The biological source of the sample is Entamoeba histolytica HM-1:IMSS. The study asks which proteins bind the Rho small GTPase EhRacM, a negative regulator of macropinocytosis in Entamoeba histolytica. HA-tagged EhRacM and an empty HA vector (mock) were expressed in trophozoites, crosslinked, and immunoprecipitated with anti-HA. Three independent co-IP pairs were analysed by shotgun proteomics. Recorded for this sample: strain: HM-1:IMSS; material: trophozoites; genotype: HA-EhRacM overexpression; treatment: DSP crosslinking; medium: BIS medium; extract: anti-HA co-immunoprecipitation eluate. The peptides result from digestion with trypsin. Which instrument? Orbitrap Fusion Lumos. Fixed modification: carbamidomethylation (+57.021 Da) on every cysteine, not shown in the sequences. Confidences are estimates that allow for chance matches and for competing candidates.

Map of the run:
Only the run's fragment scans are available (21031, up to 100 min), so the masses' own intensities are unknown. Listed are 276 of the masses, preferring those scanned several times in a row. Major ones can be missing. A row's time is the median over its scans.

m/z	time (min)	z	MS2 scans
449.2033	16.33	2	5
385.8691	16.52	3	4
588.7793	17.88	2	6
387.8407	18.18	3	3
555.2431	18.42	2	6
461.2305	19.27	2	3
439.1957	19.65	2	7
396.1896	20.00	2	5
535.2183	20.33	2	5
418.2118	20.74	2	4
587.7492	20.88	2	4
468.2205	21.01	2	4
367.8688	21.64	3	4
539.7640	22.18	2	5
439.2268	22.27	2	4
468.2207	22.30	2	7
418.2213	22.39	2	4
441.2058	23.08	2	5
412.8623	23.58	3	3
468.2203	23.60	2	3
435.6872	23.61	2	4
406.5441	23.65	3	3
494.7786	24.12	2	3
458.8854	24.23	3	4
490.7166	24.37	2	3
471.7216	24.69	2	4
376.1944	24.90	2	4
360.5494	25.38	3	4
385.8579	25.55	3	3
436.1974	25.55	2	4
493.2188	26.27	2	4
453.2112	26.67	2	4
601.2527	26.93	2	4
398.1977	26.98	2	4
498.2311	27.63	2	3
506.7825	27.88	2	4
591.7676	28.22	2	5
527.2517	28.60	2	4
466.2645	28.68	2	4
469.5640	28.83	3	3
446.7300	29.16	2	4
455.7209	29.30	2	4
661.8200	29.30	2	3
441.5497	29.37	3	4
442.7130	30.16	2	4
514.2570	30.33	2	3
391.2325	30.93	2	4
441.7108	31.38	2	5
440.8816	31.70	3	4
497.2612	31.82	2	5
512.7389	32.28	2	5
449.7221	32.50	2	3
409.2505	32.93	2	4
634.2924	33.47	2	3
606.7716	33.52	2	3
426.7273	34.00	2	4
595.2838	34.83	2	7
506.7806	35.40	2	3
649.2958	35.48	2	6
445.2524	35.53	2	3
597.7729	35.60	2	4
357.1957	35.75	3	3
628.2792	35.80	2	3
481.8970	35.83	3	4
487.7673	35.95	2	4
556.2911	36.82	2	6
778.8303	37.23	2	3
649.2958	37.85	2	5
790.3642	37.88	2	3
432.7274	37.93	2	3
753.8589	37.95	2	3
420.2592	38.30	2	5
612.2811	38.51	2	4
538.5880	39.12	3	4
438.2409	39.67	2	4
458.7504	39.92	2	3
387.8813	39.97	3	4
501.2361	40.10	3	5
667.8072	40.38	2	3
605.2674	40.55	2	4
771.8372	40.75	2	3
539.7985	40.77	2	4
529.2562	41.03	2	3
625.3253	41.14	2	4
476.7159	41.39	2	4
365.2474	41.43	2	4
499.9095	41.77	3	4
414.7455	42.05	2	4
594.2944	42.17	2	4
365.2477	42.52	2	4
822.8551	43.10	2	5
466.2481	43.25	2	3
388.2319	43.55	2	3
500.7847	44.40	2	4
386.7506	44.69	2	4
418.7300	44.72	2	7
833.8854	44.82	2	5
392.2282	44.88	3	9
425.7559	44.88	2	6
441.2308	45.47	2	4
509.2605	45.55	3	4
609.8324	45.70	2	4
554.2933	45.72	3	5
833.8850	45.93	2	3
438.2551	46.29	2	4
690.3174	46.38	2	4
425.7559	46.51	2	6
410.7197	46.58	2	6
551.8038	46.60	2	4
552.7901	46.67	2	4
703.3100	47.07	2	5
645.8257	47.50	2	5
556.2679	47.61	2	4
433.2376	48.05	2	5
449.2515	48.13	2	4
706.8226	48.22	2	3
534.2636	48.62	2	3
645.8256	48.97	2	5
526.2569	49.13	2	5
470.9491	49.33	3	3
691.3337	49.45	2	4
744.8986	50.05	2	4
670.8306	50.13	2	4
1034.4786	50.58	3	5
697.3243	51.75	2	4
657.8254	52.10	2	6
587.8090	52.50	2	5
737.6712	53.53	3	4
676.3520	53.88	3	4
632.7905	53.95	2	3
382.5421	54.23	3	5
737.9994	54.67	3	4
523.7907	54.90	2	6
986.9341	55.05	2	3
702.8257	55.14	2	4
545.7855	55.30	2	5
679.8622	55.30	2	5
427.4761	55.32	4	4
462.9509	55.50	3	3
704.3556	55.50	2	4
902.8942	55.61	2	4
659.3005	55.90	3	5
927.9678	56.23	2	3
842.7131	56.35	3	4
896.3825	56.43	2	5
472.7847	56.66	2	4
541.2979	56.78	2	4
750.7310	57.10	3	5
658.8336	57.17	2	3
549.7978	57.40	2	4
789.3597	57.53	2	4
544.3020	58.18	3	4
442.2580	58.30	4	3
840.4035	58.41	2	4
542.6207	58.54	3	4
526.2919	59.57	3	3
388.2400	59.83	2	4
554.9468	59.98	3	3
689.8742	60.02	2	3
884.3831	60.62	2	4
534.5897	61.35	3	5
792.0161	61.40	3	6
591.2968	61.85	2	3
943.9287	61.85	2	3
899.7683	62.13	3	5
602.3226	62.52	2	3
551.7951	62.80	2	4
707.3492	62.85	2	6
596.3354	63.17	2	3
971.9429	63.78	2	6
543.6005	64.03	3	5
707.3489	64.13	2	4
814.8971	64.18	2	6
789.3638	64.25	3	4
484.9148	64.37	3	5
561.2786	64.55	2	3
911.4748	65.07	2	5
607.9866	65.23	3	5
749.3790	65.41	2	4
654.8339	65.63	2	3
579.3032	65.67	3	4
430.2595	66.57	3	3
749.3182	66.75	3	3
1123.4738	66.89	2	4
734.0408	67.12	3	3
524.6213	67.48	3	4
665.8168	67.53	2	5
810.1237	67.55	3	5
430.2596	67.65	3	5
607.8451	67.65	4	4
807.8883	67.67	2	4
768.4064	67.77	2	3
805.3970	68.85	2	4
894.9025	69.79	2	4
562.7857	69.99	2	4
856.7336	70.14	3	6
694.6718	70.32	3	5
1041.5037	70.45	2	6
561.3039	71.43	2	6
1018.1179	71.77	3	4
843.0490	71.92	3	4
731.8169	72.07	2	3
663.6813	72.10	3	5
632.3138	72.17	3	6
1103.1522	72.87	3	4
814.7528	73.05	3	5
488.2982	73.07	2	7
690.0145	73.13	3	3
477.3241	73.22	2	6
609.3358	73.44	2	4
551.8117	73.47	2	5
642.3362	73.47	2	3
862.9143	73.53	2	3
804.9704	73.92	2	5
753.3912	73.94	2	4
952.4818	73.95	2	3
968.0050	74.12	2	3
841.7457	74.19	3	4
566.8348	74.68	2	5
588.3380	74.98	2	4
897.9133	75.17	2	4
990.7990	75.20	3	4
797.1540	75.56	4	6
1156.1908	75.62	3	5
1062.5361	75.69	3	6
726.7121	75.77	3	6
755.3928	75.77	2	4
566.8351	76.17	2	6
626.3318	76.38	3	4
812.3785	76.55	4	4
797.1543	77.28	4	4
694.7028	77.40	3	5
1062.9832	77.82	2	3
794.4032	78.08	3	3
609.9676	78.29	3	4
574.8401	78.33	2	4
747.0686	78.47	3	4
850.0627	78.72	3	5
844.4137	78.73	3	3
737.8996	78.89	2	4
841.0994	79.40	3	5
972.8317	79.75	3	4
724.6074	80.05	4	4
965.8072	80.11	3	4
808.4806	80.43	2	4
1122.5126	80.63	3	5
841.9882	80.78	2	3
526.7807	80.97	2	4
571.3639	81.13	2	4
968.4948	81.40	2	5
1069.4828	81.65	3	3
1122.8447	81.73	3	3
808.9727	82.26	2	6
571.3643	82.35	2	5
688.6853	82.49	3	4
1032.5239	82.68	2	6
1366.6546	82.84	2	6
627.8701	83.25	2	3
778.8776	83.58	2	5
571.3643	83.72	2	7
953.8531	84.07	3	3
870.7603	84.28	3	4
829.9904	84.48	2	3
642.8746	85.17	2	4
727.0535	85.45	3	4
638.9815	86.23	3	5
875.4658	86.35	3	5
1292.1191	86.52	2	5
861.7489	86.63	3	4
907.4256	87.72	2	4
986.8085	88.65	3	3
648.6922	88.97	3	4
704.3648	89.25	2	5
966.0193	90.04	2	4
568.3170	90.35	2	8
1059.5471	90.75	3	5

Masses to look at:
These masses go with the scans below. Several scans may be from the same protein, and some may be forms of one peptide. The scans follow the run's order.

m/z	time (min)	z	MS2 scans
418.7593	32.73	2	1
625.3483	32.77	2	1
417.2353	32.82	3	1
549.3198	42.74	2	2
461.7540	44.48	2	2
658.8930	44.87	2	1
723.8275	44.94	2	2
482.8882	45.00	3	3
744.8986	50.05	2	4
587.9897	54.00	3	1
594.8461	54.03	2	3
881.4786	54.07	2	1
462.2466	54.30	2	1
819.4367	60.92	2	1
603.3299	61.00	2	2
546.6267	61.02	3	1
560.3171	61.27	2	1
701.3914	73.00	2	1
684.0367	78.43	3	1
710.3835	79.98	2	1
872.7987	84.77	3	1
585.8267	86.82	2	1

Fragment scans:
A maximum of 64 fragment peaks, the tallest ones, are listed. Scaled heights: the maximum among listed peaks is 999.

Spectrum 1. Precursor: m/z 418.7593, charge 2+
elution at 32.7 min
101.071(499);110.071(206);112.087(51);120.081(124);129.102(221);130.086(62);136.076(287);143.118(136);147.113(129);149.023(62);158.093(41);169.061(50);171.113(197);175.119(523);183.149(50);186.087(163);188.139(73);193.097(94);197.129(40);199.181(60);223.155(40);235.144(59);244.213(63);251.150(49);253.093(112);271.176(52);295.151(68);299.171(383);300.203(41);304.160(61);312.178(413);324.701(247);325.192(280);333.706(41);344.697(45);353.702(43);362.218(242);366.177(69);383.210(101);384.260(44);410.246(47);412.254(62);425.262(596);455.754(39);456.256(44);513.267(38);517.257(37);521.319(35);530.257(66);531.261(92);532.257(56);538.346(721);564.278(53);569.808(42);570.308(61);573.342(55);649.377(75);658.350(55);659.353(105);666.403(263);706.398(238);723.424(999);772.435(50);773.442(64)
Ions assigned:
y1	175.119
y2	312.178
y3	425.262
y4	538.346
y5	666.403
y5(2+)	333.706
y6	723.424
y6(2+)	362.218
b2	171.113
b3	299.171
b4	412.254
y1-17	158.093
y2-17	295.151
y4-17	521.319
y5-17	649.377
y5-17(2+)	325.192
y6-17	706.398
y6-17(2+)	353.702
a2	143.118
a3	271.176
a4	384.260
prec-17(2+)	410.246
int GQ	186.087
int IH-28	223.155
int IH	251.150
imm Q	101.071
imm H	110.071
imm R-17	112.087
Top hit: LGQLIHR (high)
Source protein: 60S ribosomal protein L7a (EHI_029530, B1N3R9)

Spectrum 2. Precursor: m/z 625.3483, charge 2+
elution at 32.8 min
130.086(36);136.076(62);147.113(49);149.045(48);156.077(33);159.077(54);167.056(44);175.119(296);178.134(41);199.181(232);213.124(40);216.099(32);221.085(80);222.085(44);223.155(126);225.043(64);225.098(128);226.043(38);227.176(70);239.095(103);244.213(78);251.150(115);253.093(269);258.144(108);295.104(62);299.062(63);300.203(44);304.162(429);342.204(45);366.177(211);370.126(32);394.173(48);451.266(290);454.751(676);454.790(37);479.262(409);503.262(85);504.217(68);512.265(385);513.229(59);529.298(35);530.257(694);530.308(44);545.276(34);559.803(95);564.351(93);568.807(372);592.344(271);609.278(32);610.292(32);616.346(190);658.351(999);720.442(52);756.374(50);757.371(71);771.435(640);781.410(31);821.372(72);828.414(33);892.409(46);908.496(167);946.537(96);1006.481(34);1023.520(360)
Ions assigned:
y1	175.119
y2	304.162
y4	530.257
y5	658.351
y6	771.435
y7	908.496
y7(2+)	454.751
y8	1023.520
y8(2+)	512.265
y9(2+)	568.807
b2	227.176
b3	342.204
b4	479.262
b5	592.344
b6	720.442
b8	946.537
y4-17	513.229
y8-18(2+)	503.262
y9-18(2+)	559.803
a2	199.181
a4	451.266
a5	564.351
prec-18(2+)	616.346
int HI-28	223.155
int DH-28	225.098
int HI	251.150
int DH	253.093
int LDH	366.177
Top hit: ILDHIKPEER (high)
Source protein: 60S ribosomal protein L7a (EHI_029530, B1N3R9)

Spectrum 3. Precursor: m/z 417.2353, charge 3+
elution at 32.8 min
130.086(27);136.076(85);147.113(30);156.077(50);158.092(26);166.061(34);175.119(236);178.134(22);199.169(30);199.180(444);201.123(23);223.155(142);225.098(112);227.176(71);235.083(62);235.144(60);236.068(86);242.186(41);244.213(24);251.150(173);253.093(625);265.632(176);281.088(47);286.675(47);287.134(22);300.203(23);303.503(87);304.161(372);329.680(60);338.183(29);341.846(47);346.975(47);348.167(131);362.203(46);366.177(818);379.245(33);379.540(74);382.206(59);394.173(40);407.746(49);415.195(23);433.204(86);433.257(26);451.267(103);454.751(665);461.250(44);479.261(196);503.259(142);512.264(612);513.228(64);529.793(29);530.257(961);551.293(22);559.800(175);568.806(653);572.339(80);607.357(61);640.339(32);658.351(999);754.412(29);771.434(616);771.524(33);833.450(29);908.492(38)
The same neutral mass as scan 2, in a different charge state and at about the same time. Recurring here: scan 2's y2, y4, y5, y6, y7, y7(2+), y8(2+) and y9(2+).
Ions assigned:
y1	175.119
y2	304.161
y3	433.204
y4	530.257
y4(2+)	265.632
y5	658.351
y5(2+)	329.680
y6	771.434
y7	908.492
y7(2+)	454.751
y7(3+)	303.503
y8(2+)	512.264
y8(3+)	341.846
y9(2+)	568.806
y9(3+)	379.540
b2	227.176
b4	479.261
y1-17	158.092
y2-17	287.134
y3-18	415.195
y4-17	513.228
y5-18	640.339
y6-17	754.412
y8-18(2+)	503.259
y9-18(2+)	559.800
b4-18	461.250
a2	199.180
a4	451.267
int HI-28	223.155
int DH-28	225.098
int IK	242.186
int HI	251.150
int DH	253.093
int LDH	366.177
int HIK	379.245
Top hit: ILDHIKPEER (high)
Source protein: 60S ribosomal protein L7a (EHI_029530, B1N3R9)

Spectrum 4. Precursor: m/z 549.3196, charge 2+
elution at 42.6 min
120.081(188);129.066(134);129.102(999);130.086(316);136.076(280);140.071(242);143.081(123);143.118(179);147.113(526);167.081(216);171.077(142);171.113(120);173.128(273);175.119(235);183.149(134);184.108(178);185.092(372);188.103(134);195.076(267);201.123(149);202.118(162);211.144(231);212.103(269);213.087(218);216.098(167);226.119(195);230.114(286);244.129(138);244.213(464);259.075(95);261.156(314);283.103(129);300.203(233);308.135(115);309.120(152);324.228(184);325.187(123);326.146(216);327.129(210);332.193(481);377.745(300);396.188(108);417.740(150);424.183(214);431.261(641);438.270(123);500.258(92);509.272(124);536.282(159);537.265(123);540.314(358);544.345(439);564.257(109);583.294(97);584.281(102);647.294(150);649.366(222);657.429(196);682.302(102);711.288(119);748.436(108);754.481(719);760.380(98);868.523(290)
Ions assigned:
y1	147.113
y2	261.156
y3	332.193
y4	431.261
y5	544.345
y6	657.429
y7	754.481
y7(2+)	377.745
y8	868.523
b2	230.114
y1-18	129.102
y1-17	130.086
y2-17	244.129
b2-18	212.103
b2-17	213.087
b3-18	326.146
b3-17	327.129
b4-17	424.183
b5-18	536.282
b5-17	537.265
b6-18	649.366
b7-18	748.436
a2	202.118
prec-18(2+)	540.314
int VA-28	143.118
int VA	171.113
int PL-28	183.149
int TN-28	188.103
int PL	211.144
int TN	216.098
int PLI	324.228
int NPL	325.187
int NPLI	438.270
Top hit: QTNPLIVANK (high)
Source protein: 60S ribosomal protein L7a (EHI_029530, B1N3R9)

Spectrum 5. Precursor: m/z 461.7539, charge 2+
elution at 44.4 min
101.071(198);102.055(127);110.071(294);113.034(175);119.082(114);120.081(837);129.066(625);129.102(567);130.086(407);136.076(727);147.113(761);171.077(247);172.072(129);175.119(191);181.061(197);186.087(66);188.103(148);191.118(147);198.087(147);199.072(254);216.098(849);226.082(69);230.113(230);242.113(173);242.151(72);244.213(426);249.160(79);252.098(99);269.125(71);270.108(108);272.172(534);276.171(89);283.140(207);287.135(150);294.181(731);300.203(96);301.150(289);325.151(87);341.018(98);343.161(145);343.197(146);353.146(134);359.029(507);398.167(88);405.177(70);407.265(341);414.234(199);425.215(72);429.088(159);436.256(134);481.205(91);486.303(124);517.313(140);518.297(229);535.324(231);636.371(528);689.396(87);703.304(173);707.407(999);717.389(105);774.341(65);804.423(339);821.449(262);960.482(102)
Ions assigned:
y1	147.113
y2	294.181
y3	407.265
y4	535.324
y5	636.371
y6	707.407
y7	821.449
b2	216.098
b3	287.135
y1-18	129.102
y1-17	130.086
y2-18	276.171
y4-18	517.313
y4-17	518.297
y6-18	689.396
y7-17	804.423
b2-18	198.087
b2-17	199.072
b3-18	269.125
b3-17	270.108
a2	188.103
int NA	186.087
int TQ	230.113
int QL	242.151
int ATQ-18	283.140
int ATQ	301.150
int TQL	343.197
int ATQL	414.234
imm Q	101.071
imm F	120.081
Top hit: TNATQLFK (high)
Source protein: 60S ribosomal protein L7a (EHI_029530, B1N3R9)

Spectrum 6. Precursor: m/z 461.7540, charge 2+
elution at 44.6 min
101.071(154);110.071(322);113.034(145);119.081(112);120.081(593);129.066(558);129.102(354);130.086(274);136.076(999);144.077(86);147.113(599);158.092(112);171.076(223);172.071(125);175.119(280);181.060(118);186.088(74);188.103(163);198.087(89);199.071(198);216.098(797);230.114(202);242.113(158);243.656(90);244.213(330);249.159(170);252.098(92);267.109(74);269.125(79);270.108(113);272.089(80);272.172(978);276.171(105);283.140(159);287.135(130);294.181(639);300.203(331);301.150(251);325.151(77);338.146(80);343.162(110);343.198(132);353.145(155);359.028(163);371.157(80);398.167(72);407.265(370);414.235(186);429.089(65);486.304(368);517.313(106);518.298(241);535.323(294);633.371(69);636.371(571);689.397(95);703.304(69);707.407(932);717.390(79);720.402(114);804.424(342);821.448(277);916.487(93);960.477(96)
Same precursor as scan 5 and at about the same time. Recurring here: scan 5's b3, y1, y2, y3, y4, y5, y6 and y7.
Ions assigned:
y1	147.113
y2	294.181
y3	407.265
y4	535.323
y5	636.371
y6	707.407
y7	821.448
b2	216.098
b3	287.135
y1-18	129.102
y1-17	130.086
y2-18	276.171
y4-18	517.313
y4-17	518.298
y6-18	689.397
y7-17	804.424
b2-18	198.087
b2-17	199.071
b3-18	269.125
b3-17	270.108
b4-17	371.157
a2	188.103
int NA-28	158.092
int NA	186.088
int TQ	230.114
int ATQ-18	283.140
int ATQ	301.150
int TQL	343.198
int ATQL	414.235
imm Q	101.071
imm F	120.081
Top hit: TNATQLFK (high)
Source protein: 60S ribosomal protein L7a (EHI_029530, B1N3R9)

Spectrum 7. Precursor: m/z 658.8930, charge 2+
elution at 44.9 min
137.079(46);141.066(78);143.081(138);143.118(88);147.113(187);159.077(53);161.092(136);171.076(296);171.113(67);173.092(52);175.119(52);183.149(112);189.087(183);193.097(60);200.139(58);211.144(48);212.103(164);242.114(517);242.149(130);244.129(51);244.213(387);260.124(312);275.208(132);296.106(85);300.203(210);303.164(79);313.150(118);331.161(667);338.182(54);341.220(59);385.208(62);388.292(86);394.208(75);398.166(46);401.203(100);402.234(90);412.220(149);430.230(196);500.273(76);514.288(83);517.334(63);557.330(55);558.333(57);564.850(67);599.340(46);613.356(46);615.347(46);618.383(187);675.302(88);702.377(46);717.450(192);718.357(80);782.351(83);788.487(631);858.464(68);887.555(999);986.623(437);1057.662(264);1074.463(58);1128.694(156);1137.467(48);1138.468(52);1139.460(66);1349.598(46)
Ions assigned:
y1	147.113
y2	275.208
y3	388.292
y4	517.334
y5	618.383
y6	717.450
y7	788.487
y8	887.555
y9	986.623
y10	1057.662
y11	1128.694
y11(2+)	564.850
b2	189.087
b3	260.124
b4	331.161
b5	430.230
b2-18	171.076
b3-18	242.114
b4-18	313.150
b5-18	412.220
a2	161.092
a4	303.164
a5	402.234
int AA	143.081
int AV-28	143.118
int AV	171.113
int TA	173.092
int AAV	242.149
int TAA	244.129
int AAVV	341.220
int AVTE	401.203
Top hit: STAAVVAVTEIKK (high)
Source protein: 60S ribosomal protein L7a (EHI_029530, B1N3R9)

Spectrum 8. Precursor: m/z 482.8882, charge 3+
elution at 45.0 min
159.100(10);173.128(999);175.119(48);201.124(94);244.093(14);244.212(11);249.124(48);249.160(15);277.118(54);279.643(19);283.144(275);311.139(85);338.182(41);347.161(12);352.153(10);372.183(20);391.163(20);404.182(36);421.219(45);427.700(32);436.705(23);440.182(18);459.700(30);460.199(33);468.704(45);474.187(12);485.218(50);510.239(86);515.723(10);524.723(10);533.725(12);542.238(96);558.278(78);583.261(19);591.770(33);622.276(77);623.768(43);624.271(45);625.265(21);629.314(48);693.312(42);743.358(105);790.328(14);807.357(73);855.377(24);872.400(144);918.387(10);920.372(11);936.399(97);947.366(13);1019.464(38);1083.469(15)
Ions assigned:
y1	175.119
y2	338.182
y3	485.218
y4	622.276
y5	693.312
y5(2+)	347.161
y6	807.357
y6(2+)	404.182
y7	936.399
y7(2+)	468.704
y8	1083.469
y8(2+)	542.238
y9(2+)	623.768
b2	201.124
y3-64	421.219
y4-64	558.278
y5-64	629.314
y6-64	743.358
y6-17	790.328
y6-64(2+)	372.183
y7-64	872.400
y7-18	918.387
y7-64(2+)	436.705
y7-18(2+)	459.700
y8-64	1019.464
y8-64(2+)	510.239
y8-17(2+)	533.725
y9-64(2+)	591.770
a2	173.128
int EN	244.093
int FE-28	249.124
int FE	277.118
int YF-28	283.144
int YF	311.139
int FEN	391.163
int YFE	440.182
y7-18(2+) iso1	460.199
y9(2+) iso1	624.271
Top hit: SIYFENAHM[+15.9949]YR (high)
Source protein: 60S ribosomal protein L7a (EHI_029530, B1N3R9)

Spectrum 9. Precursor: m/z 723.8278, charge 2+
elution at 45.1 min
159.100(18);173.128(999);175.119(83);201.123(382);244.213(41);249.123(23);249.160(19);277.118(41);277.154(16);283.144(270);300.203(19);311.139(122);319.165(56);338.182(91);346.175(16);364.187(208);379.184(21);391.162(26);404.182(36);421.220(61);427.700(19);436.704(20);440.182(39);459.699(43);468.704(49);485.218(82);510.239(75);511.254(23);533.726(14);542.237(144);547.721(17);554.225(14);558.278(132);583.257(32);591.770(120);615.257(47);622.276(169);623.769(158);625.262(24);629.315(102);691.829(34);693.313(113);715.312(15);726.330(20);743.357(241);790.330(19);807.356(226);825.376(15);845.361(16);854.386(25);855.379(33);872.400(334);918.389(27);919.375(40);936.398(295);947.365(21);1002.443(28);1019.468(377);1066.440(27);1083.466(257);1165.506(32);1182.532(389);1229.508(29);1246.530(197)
The same neutral mass as scan 8, in a different charge state and at about the same time. Shared peaks include scan 8's y5, y6, y6(2+), y7, y7(2+), y8, y8(2+) and y9(2+).
Ions assigned:
y1	175.119
y2	338.182
y3	485.218
y4	622.276
y5	693.313
y6	807.356
y6(2+)	404.182
y7	936.398
y7(2+)	468.704
y8	1083.466
y8(2+)	542.237
y9	1246.530
y9(2+)	623.769
b2	201.123
b3	364.187
b4	511.254
b7	825.376
y3-64	421.220
y4-64	558.278
y5-64	629.315
y6-64	743.357
y6-17	790.330
y7-64	872.400
y7-18	918.389
y7-17	919.375
y7-64(2+)	436.704
y7-18(2+)	459.699
y8-64	1019.468
y8-17	1066.440
y8-64(2+)	510.239
y8-17(2+)	533.726
y9-64	1182.532
y9-17	1229.508
y9-64(2+)	591.770
y9-17(2+)	615.257
b3-18	346.175
a2	173.128
prec-64(2+)	691.829
prec-17(2+)	715.312
int FE-28	249.123
int IY-28	249.160
int FE	277.118
int IY	277.154
int YF-28	283.144
int YF	311.139
int FEN	391.162
int YFE	440.182
int YFEN	554.225
Top hit: SIYFENAHM[+15.9949]YR (high)
Source protein: 60S ribosomal protein L7a (EHI_029530, B1N3R9)

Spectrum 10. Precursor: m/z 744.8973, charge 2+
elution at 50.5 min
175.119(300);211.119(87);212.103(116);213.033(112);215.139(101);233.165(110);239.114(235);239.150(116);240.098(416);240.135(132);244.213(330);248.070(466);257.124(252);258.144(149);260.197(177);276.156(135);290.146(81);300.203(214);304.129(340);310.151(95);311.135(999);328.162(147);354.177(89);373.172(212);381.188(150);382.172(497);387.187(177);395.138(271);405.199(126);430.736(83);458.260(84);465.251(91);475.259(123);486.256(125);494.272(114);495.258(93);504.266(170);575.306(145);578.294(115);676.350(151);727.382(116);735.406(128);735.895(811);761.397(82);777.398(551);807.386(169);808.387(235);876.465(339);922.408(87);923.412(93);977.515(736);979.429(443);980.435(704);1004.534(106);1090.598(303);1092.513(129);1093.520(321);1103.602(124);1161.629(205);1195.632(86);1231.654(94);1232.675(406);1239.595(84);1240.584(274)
Ions assigned:
y2	276.156
y3	405.199
y4	504.266
y5	575.306
y6	676.350
y7	777.398
y8	876.465
y9	977.515
y10	1090.598
y11	1161.629
y12	1232.675
b2	257.124
b3	328.162
y2-18	258.144
y3-18	387.187
y4-18	486.256
b2-18	239.114
b2-17	240.098
b3-18	310.151
b3-17	311.135
b4-18	381.188
b4-17	382.172
b5-18	494.272
b5-17	495.258
b12-18	1195.632
prec-18(2+)	735.895
int LT	215.139
Top hit: QQAALTVTTAVEEK (high)
Source protein: 60S ribosomal protein L7a (EHI_029530, B1N3R9)

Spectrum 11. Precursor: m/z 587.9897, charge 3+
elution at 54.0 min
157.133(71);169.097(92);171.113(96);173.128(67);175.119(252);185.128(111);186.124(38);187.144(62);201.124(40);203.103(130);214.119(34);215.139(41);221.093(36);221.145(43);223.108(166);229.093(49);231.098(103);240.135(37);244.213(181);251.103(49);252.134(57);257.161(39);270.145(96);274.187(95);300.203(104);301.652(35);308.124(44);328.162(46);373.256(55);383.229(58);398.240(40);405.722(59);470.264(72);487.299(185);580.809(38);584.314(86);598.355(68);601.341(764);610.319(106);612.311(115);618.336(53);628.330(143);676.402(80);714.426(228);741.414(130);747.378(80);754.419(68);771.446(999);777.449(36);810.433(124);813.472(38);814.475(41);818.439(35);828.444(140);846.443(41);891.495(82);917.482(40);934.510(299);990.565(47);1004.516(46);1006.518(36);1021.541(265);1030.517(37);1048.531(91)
Ions assigned:
y1	175.119
y2	274.187
y3	373.256
y4	487.299
y5	601.341
y6	714.426
y7	771.446
y8	934.510
y9	1021.541
y11(2+)	618.336
b2	231.098
b6	628.330
b7	741.414
b8	828.444
b10	1048.531
y2-17	257.161
y5-17	584.314
y7-17	754.419
y8-17	917.482
y9-17	1004.516
b6-18	610.319
b8-18	810.433
b8-18(2+)	405.722
b10-18	1030.517
a2	203.103
int PA	169.097
int GI	171.113
int LS-28	173.128
int NV-28	186.124
int TL-28	187.144
int LS	201.124
int NV	214.119
int TL	215.139
int YG	221.093
int SY-28	223.108
int NN	229.093
int SY	251.103
int PAT-18	252.134
int PAT	270.145
int SYG	308.124
int NNV	328.162
int PATL	383.229
int KPAT	398.240
int PATLS	470.264
Top hit: TEKPATLSYGINNVVR (high)
Source protein: 60S ribosomal protein L7a (EHI_029530, B1N3R9)

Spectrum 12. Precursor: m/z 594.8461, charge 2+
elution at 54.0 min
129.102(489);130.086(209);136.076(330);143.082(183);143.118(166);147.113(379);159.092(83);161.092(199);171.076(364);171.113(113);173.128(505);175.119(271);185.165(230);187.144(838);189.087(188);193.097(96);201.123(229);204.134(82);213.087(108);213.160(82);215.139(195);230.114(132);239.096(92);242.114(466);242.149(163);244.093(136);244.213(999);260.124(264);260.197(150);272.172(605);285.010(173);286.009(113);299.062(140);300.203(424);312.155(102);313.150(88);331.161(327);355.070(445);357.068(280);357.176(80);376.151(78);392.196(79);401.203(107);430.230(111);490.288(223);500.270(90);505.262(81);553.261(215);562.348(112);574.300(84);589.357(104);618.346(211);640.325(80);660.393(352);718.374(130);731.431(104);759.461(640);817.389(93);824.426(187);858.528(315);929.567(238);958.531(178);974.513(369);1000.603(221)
Compared with scan 7, the neutral mass is about 128.09 Da lighter. The peaks in common include scan 7's b2, b3, b4, b5 and y1. Shifted by that mass: scan 7's y3 to 260.197 (y2 here), y5 to 490.288 (y4 here), y6 to 589.357 (y5 here), y7 to 660.393 (y6 here), y8 to 759.461 (y7 here).
Ions assigned:
y1	147.113
y2	260.197
y4	490.288
y5	589.357
y6	660.393
y7	759.461
y8	858.528
y9	929.567
y10	1000.603
b2	189.087
b3	260.124
b4	331.161
b5	430.230
y1-18	129.102
y1-17	130.086
b2-18	171.076
b3-18	242.114
b4-18	313.150
a2	161.092
int AAV	242.149
int AVTE	401.203
Top hit: STAAVVAVTEIK (high)
Source protein: 60S ribosomal protein L7a (EHI_029530, B1N3R9)

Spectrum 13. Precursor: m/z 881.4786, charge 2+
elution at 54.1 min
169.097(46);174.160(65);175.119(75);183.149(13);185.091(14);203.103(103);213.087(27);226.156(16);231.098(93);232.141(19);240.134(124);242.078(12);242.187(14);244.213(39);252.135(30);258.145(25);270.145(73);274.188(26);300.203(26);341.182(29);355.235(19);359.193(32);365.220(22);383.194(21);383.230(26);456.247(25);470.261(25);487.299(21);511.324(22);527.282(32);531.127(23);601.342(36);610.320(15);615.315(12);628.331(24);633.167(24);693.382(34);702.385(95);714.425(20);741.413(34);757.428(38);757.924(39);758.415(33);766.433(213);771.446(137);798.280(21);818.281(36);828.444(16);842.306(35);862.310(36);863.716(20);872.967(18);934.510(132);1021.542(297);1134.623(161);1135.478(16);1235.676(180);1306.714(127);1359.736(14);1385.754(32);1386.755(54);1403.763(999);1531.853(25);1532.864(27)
Same neutral mass as scan 11, at another charge and at about the same time. Shared peaks include that scan's y1, y2, y4, y5, y6, y7, y8 and y9.
Ions assigned:
y1	175.119
y2	274.188
y4	487.299
y5	601.342
y6	714.425
y7	771.446
y8	934.510
y9	1021.542
y10	1134.623
y11	1235.676
y12	1306.714
y13	1403.763
y13(2+)	702.385
y14	1531.853
y14(2+)	766.433
b2	231.098
b3	359.193
b4	456.247
b5	527.282
b6	628.331
b7	741.413
b8	828.444
y13-18	1385.754
y13-18(2+)	693.382
y14-18(2+)	757.428
y14-17(2+)	757.924
b2-18	213.087
b3-18	341.182
b6-18	610.320
a2	203.103
prec-17(2+)	872.967
int PA	169.097
int KP	226.156
int EK-18	240.134
int PAT-18	252.135
int EK	258.145
int PAT	270.145
int PATL	383.230
int PATLS	470.261
y13-18 iso1	1386.755
y14 iso1	1532.864
Top hit: TEKPATLSYGINNVVR (high)
Source protein: 60S ribosomal protein L7a (EHI_029530, B1N3R9)

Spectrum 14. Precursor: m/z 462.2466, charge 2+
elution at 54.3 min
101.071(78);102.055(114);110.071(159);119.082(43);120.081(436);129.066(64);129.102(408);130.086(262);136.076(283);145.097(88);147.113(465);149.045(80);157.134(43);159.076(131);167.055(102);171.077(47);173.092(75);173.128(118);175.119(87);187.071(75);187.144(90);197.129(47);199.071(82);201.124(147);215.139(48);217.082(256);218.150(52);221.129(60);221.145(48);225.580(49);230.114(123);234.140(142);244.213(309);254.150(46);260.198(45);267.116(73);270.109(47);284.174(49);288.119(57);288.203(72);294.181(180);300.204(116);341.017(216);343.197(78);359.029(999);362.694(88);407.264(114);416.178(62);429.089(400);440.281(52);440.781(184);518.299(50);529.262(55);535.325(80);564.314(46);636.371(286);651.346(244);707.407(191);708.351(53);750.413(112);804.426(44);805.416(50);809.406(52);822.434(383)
Compared with scan 6, this peptide measures about 0.99 Da heavier. Recurring here: that scan's y1, y2, y3, y4, y5 and y6. Shifted by that mass: that scan's b2 to 217.082, b3 to 288.119, y7 to 822.434.
Ions assigned:
y1	147.113
y2	294.181
y3	407.264
y4	535.325
y5	636.371
y6	707.407
y7	822.434
b2	217.082
b3	288.119
y1-18	129.102
y1-17	130.086
y4-17	518.299
y7-18	804.426
y7-17	805.416
b2-18	199.071
b3-18	270.109
int TQL	343.197
int N[+0.9840]ATQ	416.178
imm Q	101.071
imm F	120.081
Top hit: TN[+0.9840]ATQLFK (high)
Source protein: 60S ribosomal protein L7a (EHI_029530, B1N3R9)

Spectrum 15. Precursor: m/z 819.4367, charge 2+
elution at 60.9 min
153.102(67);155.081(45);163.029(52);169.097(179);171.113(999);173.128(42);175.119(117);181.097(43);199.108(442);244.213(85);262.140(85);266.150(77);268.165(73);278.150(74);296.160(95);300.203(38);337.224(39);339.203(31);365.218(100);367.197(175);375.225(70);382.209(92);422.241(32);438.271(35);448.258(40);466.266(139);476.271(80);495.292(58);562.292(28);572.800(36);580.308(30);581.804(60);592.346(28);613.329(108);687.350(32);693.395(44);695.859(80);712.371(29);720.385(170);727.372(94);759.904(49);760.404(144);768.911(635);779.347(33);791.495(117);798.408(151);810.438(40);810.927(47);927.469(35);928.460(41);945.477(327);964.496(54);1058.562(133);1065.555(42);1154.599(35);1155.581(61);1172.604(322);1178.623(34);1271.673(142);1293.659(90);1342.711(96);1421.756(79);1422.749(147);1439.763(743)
Ions assigned:
y2	262.140
y3	375.225
y4	476.271
y5	613.329
y6	727.372
y7	798.408
y8	945.477
y9	1058.562
y10	1172.604
y11	1271.673
y12	1342.711
y13	1439.763
y13(2+)	720.385
y14(2+)	768.911
b2	199.108
b3	296.160
b4	367.197
b5	466.266
b6	580.308
b7	693.395
b11(2+)	581.804
y8-18	927.469
y8-17	928.460
y10-18	1154.599
y10-17	1155.581
y13-18	1421.756
y13-17	1422.749
y14-18(2+)	759.904
y14-17(2+)	760.404
b2-18	181.097
b3-18	278.150
b5-18	448.258
b6-18	562.292
b11-18(2+)	572.800
a2	171.113
a3	268.165
a4	339.203
a5	438.271
prec-17(2+)	810.927
int PA	169.097
int PPA	266.150
int PPAV	365.218
int PAVN	382.209
int PAVNI	495.292
int PPAVNI	592.346
Top hit: TPPAVNIFANHTLDK (high)
Source protein: 60S ribosomal protein L7a (EHI_029530, B1N3R9)

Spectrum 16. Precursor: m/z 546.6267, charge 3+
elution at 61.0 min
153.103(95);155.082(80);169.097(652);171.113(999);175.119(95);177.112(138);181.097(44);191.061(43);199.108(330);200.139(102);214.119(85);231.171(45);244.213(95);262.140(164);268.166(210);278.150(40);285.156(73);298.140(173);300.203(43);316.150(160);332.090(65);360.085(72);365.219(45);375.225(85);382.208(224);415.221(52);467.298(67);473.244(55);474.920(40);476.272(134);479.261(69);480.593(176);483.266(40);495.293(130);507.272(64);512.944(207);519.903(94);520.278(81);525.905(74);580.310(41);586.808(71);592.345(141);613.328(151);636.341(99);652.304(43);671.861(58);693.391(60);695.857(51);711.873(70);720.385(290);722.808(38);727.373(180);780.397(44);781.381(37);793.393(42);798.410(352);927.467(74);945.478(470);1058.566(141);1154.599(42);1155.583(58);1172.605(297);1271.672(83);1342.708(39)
Same neutral mass as scan 15, at another charge and at about the same time. The peaks in common include scan 15's y6, y7, y8, y9, y10, y11, y12 and y13(2+).
Ions assigned:
y2	262.140
y3	375.225
y4	476.272
y5	613.328
y6	727.373
y7	798.410
y8	945.478
y8(2+)	473.244
y9	1058.566
y10	1172.605
y10(2+)	586.808
y11	1271.672
y11(2+)	636.341
y12	1342.708
y12(2+)	671.861
y13(2+)	720.385
y13(3+)	480.593
y14(3+)	512.944
b2	199.108
b6	580.310
b7	693.391
y7-18	780.397
y7-17	781.381
y8-18	927.467
y10-18	1154.599
y10-17	1155.583
y13-17(2+)	711.873
b2-18	181.097
b3-18	278.150
a2	171.113
a3	268.166
int PA	169.097
int VN	214.119
int AVN	285.156
int PPAV	365.219
int PAVN	382.208
int PPAVN	479.261
int PAVNI	495.293
int PPAVNI	592.345
Top hit: TPPAVNIFANHTLDK (high)
Source protein: 60S ribosomal protein L7a (EHI_029530, B1N3R9)

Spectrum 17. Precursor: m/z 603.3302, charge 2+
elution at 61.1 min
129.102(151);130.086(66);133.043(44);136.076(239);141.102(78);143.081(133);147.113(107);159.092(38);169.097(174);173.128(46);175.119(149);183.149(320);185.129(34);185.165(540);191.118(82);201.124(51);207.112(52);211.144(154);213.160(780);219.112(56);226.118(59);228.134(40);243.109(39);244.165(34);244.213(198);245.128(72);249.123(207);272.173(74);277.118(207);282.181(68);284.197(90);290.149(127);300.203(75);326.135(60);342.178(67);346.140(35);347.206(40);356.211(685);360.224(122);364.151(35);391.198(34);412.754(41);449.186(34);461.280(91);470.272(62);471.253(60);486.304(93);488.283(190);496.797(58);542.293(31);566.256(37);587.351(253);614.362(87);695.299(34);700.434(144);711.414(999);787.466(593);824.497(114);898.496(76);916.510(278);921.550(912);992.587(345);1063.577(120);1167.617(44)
Ions assigned:
y1	147.113
y3	360.224
y4	488.283
y5	587.351
y6	700.434
y7	787.466
y8	916.510
y9	1063.577
b2	143.081
b3	290.149
y1-18	129.102
y1-17	130.086
y4-18	470.272
y4-17	471.253
y8-18	898.496
int VQN	342.178
int FES-18	346.140
int FES	364.151
Top hit: AAFESLVQNVK (high)
Source protein: 60S ribosomal protein L7a (EHI_029530, B1N3R9)
Likely interfering peptide: VLAPLPQTIPR (2+), giving y1 175.119, b2 213.160, y2 272.173, b3 284.197, y4 486.304, y5 614.362, y6 711.414, y7 824.497, y8 921.550, y9 992.587

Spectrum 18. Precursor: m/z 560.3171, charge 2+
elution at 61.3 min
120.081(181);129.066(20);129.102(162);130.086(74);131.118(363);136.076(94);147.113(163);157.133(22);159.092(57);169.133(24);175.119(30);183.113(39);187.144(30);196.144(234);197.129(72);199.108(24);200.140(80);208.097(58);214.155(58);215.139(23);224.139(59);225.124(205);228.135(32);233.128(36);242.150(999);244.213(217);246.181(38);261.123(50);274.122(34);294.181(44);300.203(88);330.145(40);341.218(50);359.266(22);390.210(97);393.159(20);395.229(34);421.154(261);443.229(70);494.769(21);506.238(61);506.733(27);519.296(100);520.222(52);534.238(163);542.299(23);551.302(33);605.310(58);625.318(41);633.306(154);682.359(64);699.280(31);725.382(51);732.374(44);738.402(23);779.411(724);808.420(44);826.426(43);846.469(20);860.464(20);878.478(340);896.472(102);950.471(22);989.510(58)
Ions assigned:
y1	147.113
y2	246.181
y3	359.266
y4	519.296
y5	682.359
y6	779.411
y6(2+)	390.210
y7	878.478
b2	242.150
b3	341.218
y1-18	129.102
y1-17	130.086
y8-17	989.510
b2-18	224.139
b2-17	225.124
a2	214.155
int VP-28	169.133
int VP	197.129
int QV-28	200.140
int QV	228.135
int PY-28	233.128
int PY	261.123
int CI	274.122
int PYC	421.154
int VPYC	520.222
int PYCI	534.238
int PYCIV	633.306
imm Y	136.076
Top hit: LQVPYCIVK (high)
Source protein: 60S ribosomal protein L7a (EHI_029530, B1N3R9)

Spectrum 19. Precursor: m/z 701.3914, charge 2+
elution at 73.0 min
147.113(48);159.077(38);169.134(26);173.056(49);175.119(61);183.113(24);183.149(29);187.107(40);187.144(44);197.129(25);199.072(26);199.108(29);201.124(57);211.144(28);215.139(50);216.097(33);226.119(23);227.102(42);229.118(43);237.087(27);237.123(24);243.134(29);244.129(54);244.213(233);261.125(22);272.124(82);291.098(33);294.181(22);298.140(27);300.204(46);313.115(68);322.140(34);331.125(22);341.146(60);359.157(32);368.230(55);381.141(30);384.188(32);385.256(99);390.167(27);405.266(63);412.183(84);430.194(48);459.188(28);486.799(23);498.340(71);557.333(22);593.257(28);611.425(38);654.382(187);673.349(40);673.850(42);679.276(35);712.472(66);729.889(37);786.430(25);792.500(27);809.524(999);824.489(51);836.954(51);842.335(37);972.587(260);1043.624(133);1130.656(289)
Ions assigned:
y1	175.119
y3	385.256
y4	498.340
y5	611.425
y6	712.472
y7	809.524
y7(2+)	405.266
y8	972.587
y8(2+)	486.799
y9	1043.624
y10	1130.656
b2	173.056
b3	272.124
b4	359.157
b5	430.194
b6	593.257
y3-17	368.230
y7-17	792.500
b4-18	341.146
b5-18	412.183
a3	244.129
int SA	159.077
int LP-28	183.149
int VS	187.107
int TI-28	187.144
int TI-18	197.129
int PT	199.108
int LP	211.144
int TI	215.139
int YP	261.125
int SAY	322.140
Top hit: DGVSAYPTILPIR (high)
Source protein: Thioredoxin, putative (EHI_006700, C4M0E3)

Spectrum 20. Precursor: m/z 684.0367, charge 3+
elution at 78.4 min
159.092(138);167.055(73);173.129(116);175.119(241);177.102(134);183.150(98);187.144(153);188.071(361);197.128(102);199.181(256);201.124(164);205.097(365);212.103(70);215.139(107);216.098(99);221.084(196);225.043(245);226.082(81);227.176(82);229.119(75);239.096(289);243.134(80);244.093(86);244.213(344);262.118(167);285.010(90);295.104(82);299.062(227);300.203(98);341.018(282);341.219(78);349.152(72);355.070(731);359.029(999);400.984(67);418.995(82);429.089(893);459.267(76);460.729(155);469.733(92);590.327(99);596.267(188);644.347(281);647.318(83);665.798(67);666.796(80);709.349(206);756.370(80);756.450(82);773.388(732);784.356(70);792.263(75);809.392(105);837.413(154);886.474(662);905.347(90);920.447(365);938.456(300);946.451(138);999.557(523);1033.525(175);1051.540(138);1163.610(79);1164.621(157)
Ions assigned:
y1	175.119
y5	644.347
y6	773.388
y7	886.474
y8	999.557
b2	201.124
b5	596.267
b6	709.349
b7	837.413
b8	938.456
b8(2+)	469.733
b9	1051.540
b10	1164.621
b8-18	920.447
b8-18(2+)	460.729
b9-18	1033.525
a2	173.129
Top hit: SLEHELQTILIENQNLR (high)
Source protein: Uncharacterized protein (EHI_044960, C4LTB3)

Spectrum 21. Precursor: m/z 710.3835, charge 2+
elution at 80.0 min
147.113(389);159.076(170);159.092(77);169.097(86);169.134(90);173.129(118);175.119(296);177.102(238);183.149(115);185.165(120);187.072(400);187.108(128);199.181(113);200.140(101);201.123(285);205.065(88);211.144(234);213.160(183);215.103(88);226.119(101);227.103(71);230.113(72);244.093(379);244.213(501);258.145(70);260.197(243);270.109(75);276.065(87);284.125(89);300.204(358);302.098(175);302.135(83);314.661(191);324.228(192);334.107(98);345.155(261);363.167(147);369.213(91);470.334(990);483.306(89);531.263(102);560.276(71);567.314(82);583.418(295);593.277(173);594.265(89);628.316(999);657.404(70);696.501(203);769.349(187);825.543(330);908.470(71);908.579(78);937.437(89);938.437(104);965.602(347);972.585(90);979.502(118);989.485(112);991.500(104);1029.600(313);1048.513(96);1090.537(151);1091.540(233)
Ions assigned:
y1	147.113
y2	260.197
y4	470.334
y5	583.418
y6	696.501
y7	825.543
y8	972.585
y9	1029.600
b2	187.072
b3	244.093
y8-64	908.579
y9-64	965.602
a2	159.076
int ILP	324.228
int GM[+15.9949]E	334.107
Top hit: ADGFGM[+15.9949]EILPLLK (high)
Source protein: Diaphanous protein, homolog 2, putative (EHI_126070, C4LVZ2)

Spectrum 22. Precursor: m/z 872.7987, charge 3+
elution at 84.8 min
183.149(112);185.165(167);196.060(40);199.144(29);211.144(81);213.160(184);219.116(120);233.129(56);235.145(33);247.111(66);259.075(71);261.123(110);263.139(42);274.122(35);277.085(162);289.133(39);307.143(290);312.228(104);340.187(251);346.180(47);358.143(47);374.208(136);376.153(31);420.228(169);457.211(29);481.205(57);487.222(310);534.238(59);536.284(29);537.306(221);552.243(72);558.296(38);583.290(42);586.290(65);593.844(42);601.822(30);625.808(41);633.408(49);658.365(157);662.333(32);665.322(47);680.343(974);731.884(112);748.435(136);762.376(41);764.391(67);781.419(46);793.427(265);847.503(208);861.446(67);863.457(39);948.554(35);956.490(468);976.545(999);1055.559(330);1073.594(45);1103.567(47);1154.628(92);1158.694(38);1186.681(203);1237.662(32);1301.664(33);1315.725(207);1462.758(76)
Ions assigned:
y2	307.143
y3	420.228
y4	583.290
y5	680.343
y6	793.427
y7	956.490
y8	1055.559
y9	1154.628
y10	1301.664
b2	213.160
b3	312.228
b6	633.408
b7	748.435
b8	847.503
b9	976.545
b10	1073.594
b10(2+)	537.306
b11	1186.681
b11(2+)	593.844
b12	1315.725
b12(2+)	658.365
b13	1462.758
b13(2+)	731.884
b14(2+)	781.419
y2-18	289.133
y10-64	1237.662
a2	185.165
a9	948.554
a11	1158.694
int PL-28	183.149
int VV	199.144
int PL	211.144
int M[+15.9949]V-28	219.116
int PY-28	233.129
int VY-28	235.145
int M[+15.9949]V	247.111
int EM[+15.9949]-18	259.075
int PY	261.123
int VY	263.139
int LC	274.122
int EM[+15.9949]	277.085
int EPL	340.187
int M[+15.9949]VV	346.180
int EM[+15.9949]V-18	358.143
int YLP	374.208
int EM[+15.9949]V	376.153
int HDVE	481.205
int PLEM[+15.9949]	487.222
int PYLC	534.238
int PLEM[+15.9949]V	586.290
Top hit: LVVIAHDVEPLEM[+15.9949]VVYLPYLCK (high)
Source protein: 60S ribosomal protein L7a (EHI_029530, B1N3R9)

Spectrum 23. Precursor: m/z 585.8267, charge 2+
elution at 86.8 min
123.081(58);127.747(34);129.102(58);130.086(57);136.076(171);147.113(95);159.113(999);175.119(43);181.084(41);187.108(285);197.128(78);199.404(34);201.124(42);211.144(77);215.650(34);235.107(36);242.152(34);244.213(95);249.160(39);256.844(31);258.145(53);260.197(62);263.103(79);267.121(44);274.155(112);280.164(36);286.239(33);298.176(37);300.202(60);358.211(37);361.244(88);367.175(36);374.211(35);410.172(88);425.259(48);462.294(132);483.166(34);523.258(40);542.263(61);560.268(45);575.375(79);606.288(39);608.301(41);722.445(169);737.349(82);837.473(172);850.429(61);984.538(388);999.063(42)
Ions assigned:
y1	147.113
y2	260.197
y3	361.244
y4	462.294
y5	575.375
y6	722.445
y7	837.473
y8	984.538
b2	187.108
y1-18	129.102
y1-17	130.086
a2	159.113
int FD-28	235.107
int FD	263.103
int FDF	410.172
int FDFL	523.258
Top hit: SVFDFLTTLK (high)
Source protein: Uncharacterized protein (EHI_060410, C4M6J6)

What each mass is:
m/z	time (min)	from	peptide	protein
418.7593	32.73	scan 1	LGQLIHR	60S ribosomal protein L7a (B1N3R9)
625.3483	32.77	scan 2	ILDHIKPEER	60S ribosomal protein L7a (B1N3R9)
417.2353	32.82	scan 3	ILDHIKPEER	60S ribosomal protein L7a (B1N3R9)
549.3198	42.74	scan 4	QTNPLIVANK	60S ribosomal protein L7a (B1N3R9)
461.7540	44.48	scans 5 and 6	TNATQLFK	60S ribosomal protein L7a (B1N3R9)
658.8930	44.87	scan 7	STAAVVAVTEIKK	60S ribosomal protein L7a (B1N3R9)
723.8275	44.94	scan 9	SIYFENAHM[+15.9949]YR	60S ribosomal protein L7a (B1N3R9)
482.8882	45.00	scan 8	SIYFENAHM[+15.9949]YR	60S ribosomal protein L7a (B1N3R9)
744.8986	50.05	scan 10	QQAALTVTTAVEEK	60S ribosomal protein L7a (B1N3R9)
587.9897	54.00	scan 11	TEKPATLSYGINNVVR	60S ribosomal protein L7a (B1N3R9)
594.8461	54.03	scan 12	STAAVVAVTEIK	60S ribosomal protein L7a (B1N3R9)
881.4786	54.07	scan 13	TEKPATLSYGINNVVR	60S ribosomal protein L7a (B1N3R9)
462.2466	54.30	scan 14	TN[+0.9840]ATQLFK	60S ribosomal protein L7a (B1N3R9)
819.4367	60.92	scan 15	TPPAVNIFANHTLDK	60S ribosomal protein L7a (B1N3R9)
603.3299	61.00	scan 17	AAFESLVQNVK	60S ribosomal protein L7a (B1N3R9)
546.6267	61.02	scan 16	TPPAVNIFANHTLDK	60S ribosomal protein L7a (B1N3R9)
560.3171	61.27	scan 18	LQVPYCIVK	60S ribosomal protein L7a (B1N3R9)
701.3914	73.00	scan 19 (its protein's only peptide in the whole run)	DGVSAYPTILPIR	Thioredoxin, putative (C4M0E3) (rests on one peptide)
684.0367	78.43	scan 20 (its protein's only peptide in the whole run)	SLEHELQTILIENQNLR	Uncharacterized protein (C4LTB3) (rests on one peptide)
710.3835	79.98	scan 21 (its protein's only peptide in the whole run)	ADGFGM[+15.9949]EILPLLK	Diaphanous protein, homolog 2, putative (C4LVZ2) (rests on one peptide)
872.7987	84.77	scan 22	LVVIAHDVEPLEM[+15.9949]VVYLPYLCK	60S ribosomal protein L7a (B1N3R9)
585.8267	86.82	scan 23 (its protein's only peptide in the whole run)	SVFDFLTTLK	Uncharacterized protein (C4M6J6) (rests on one peptide)

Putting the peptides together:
- Scans 1, 2, 3, 4, 5, 6, 7, 8, 9, 10, 11, 12, 13, 14, 15, 16, 17, 18 and 22: 13 peptides of 60S ribosomal protein L7a (EHI_029530, B1N3R9). These scans cover residues 13-22, 61-93, 123-138, 147-168, 170-178, 183-202, 206-227 and 259-272 of its 286 residues.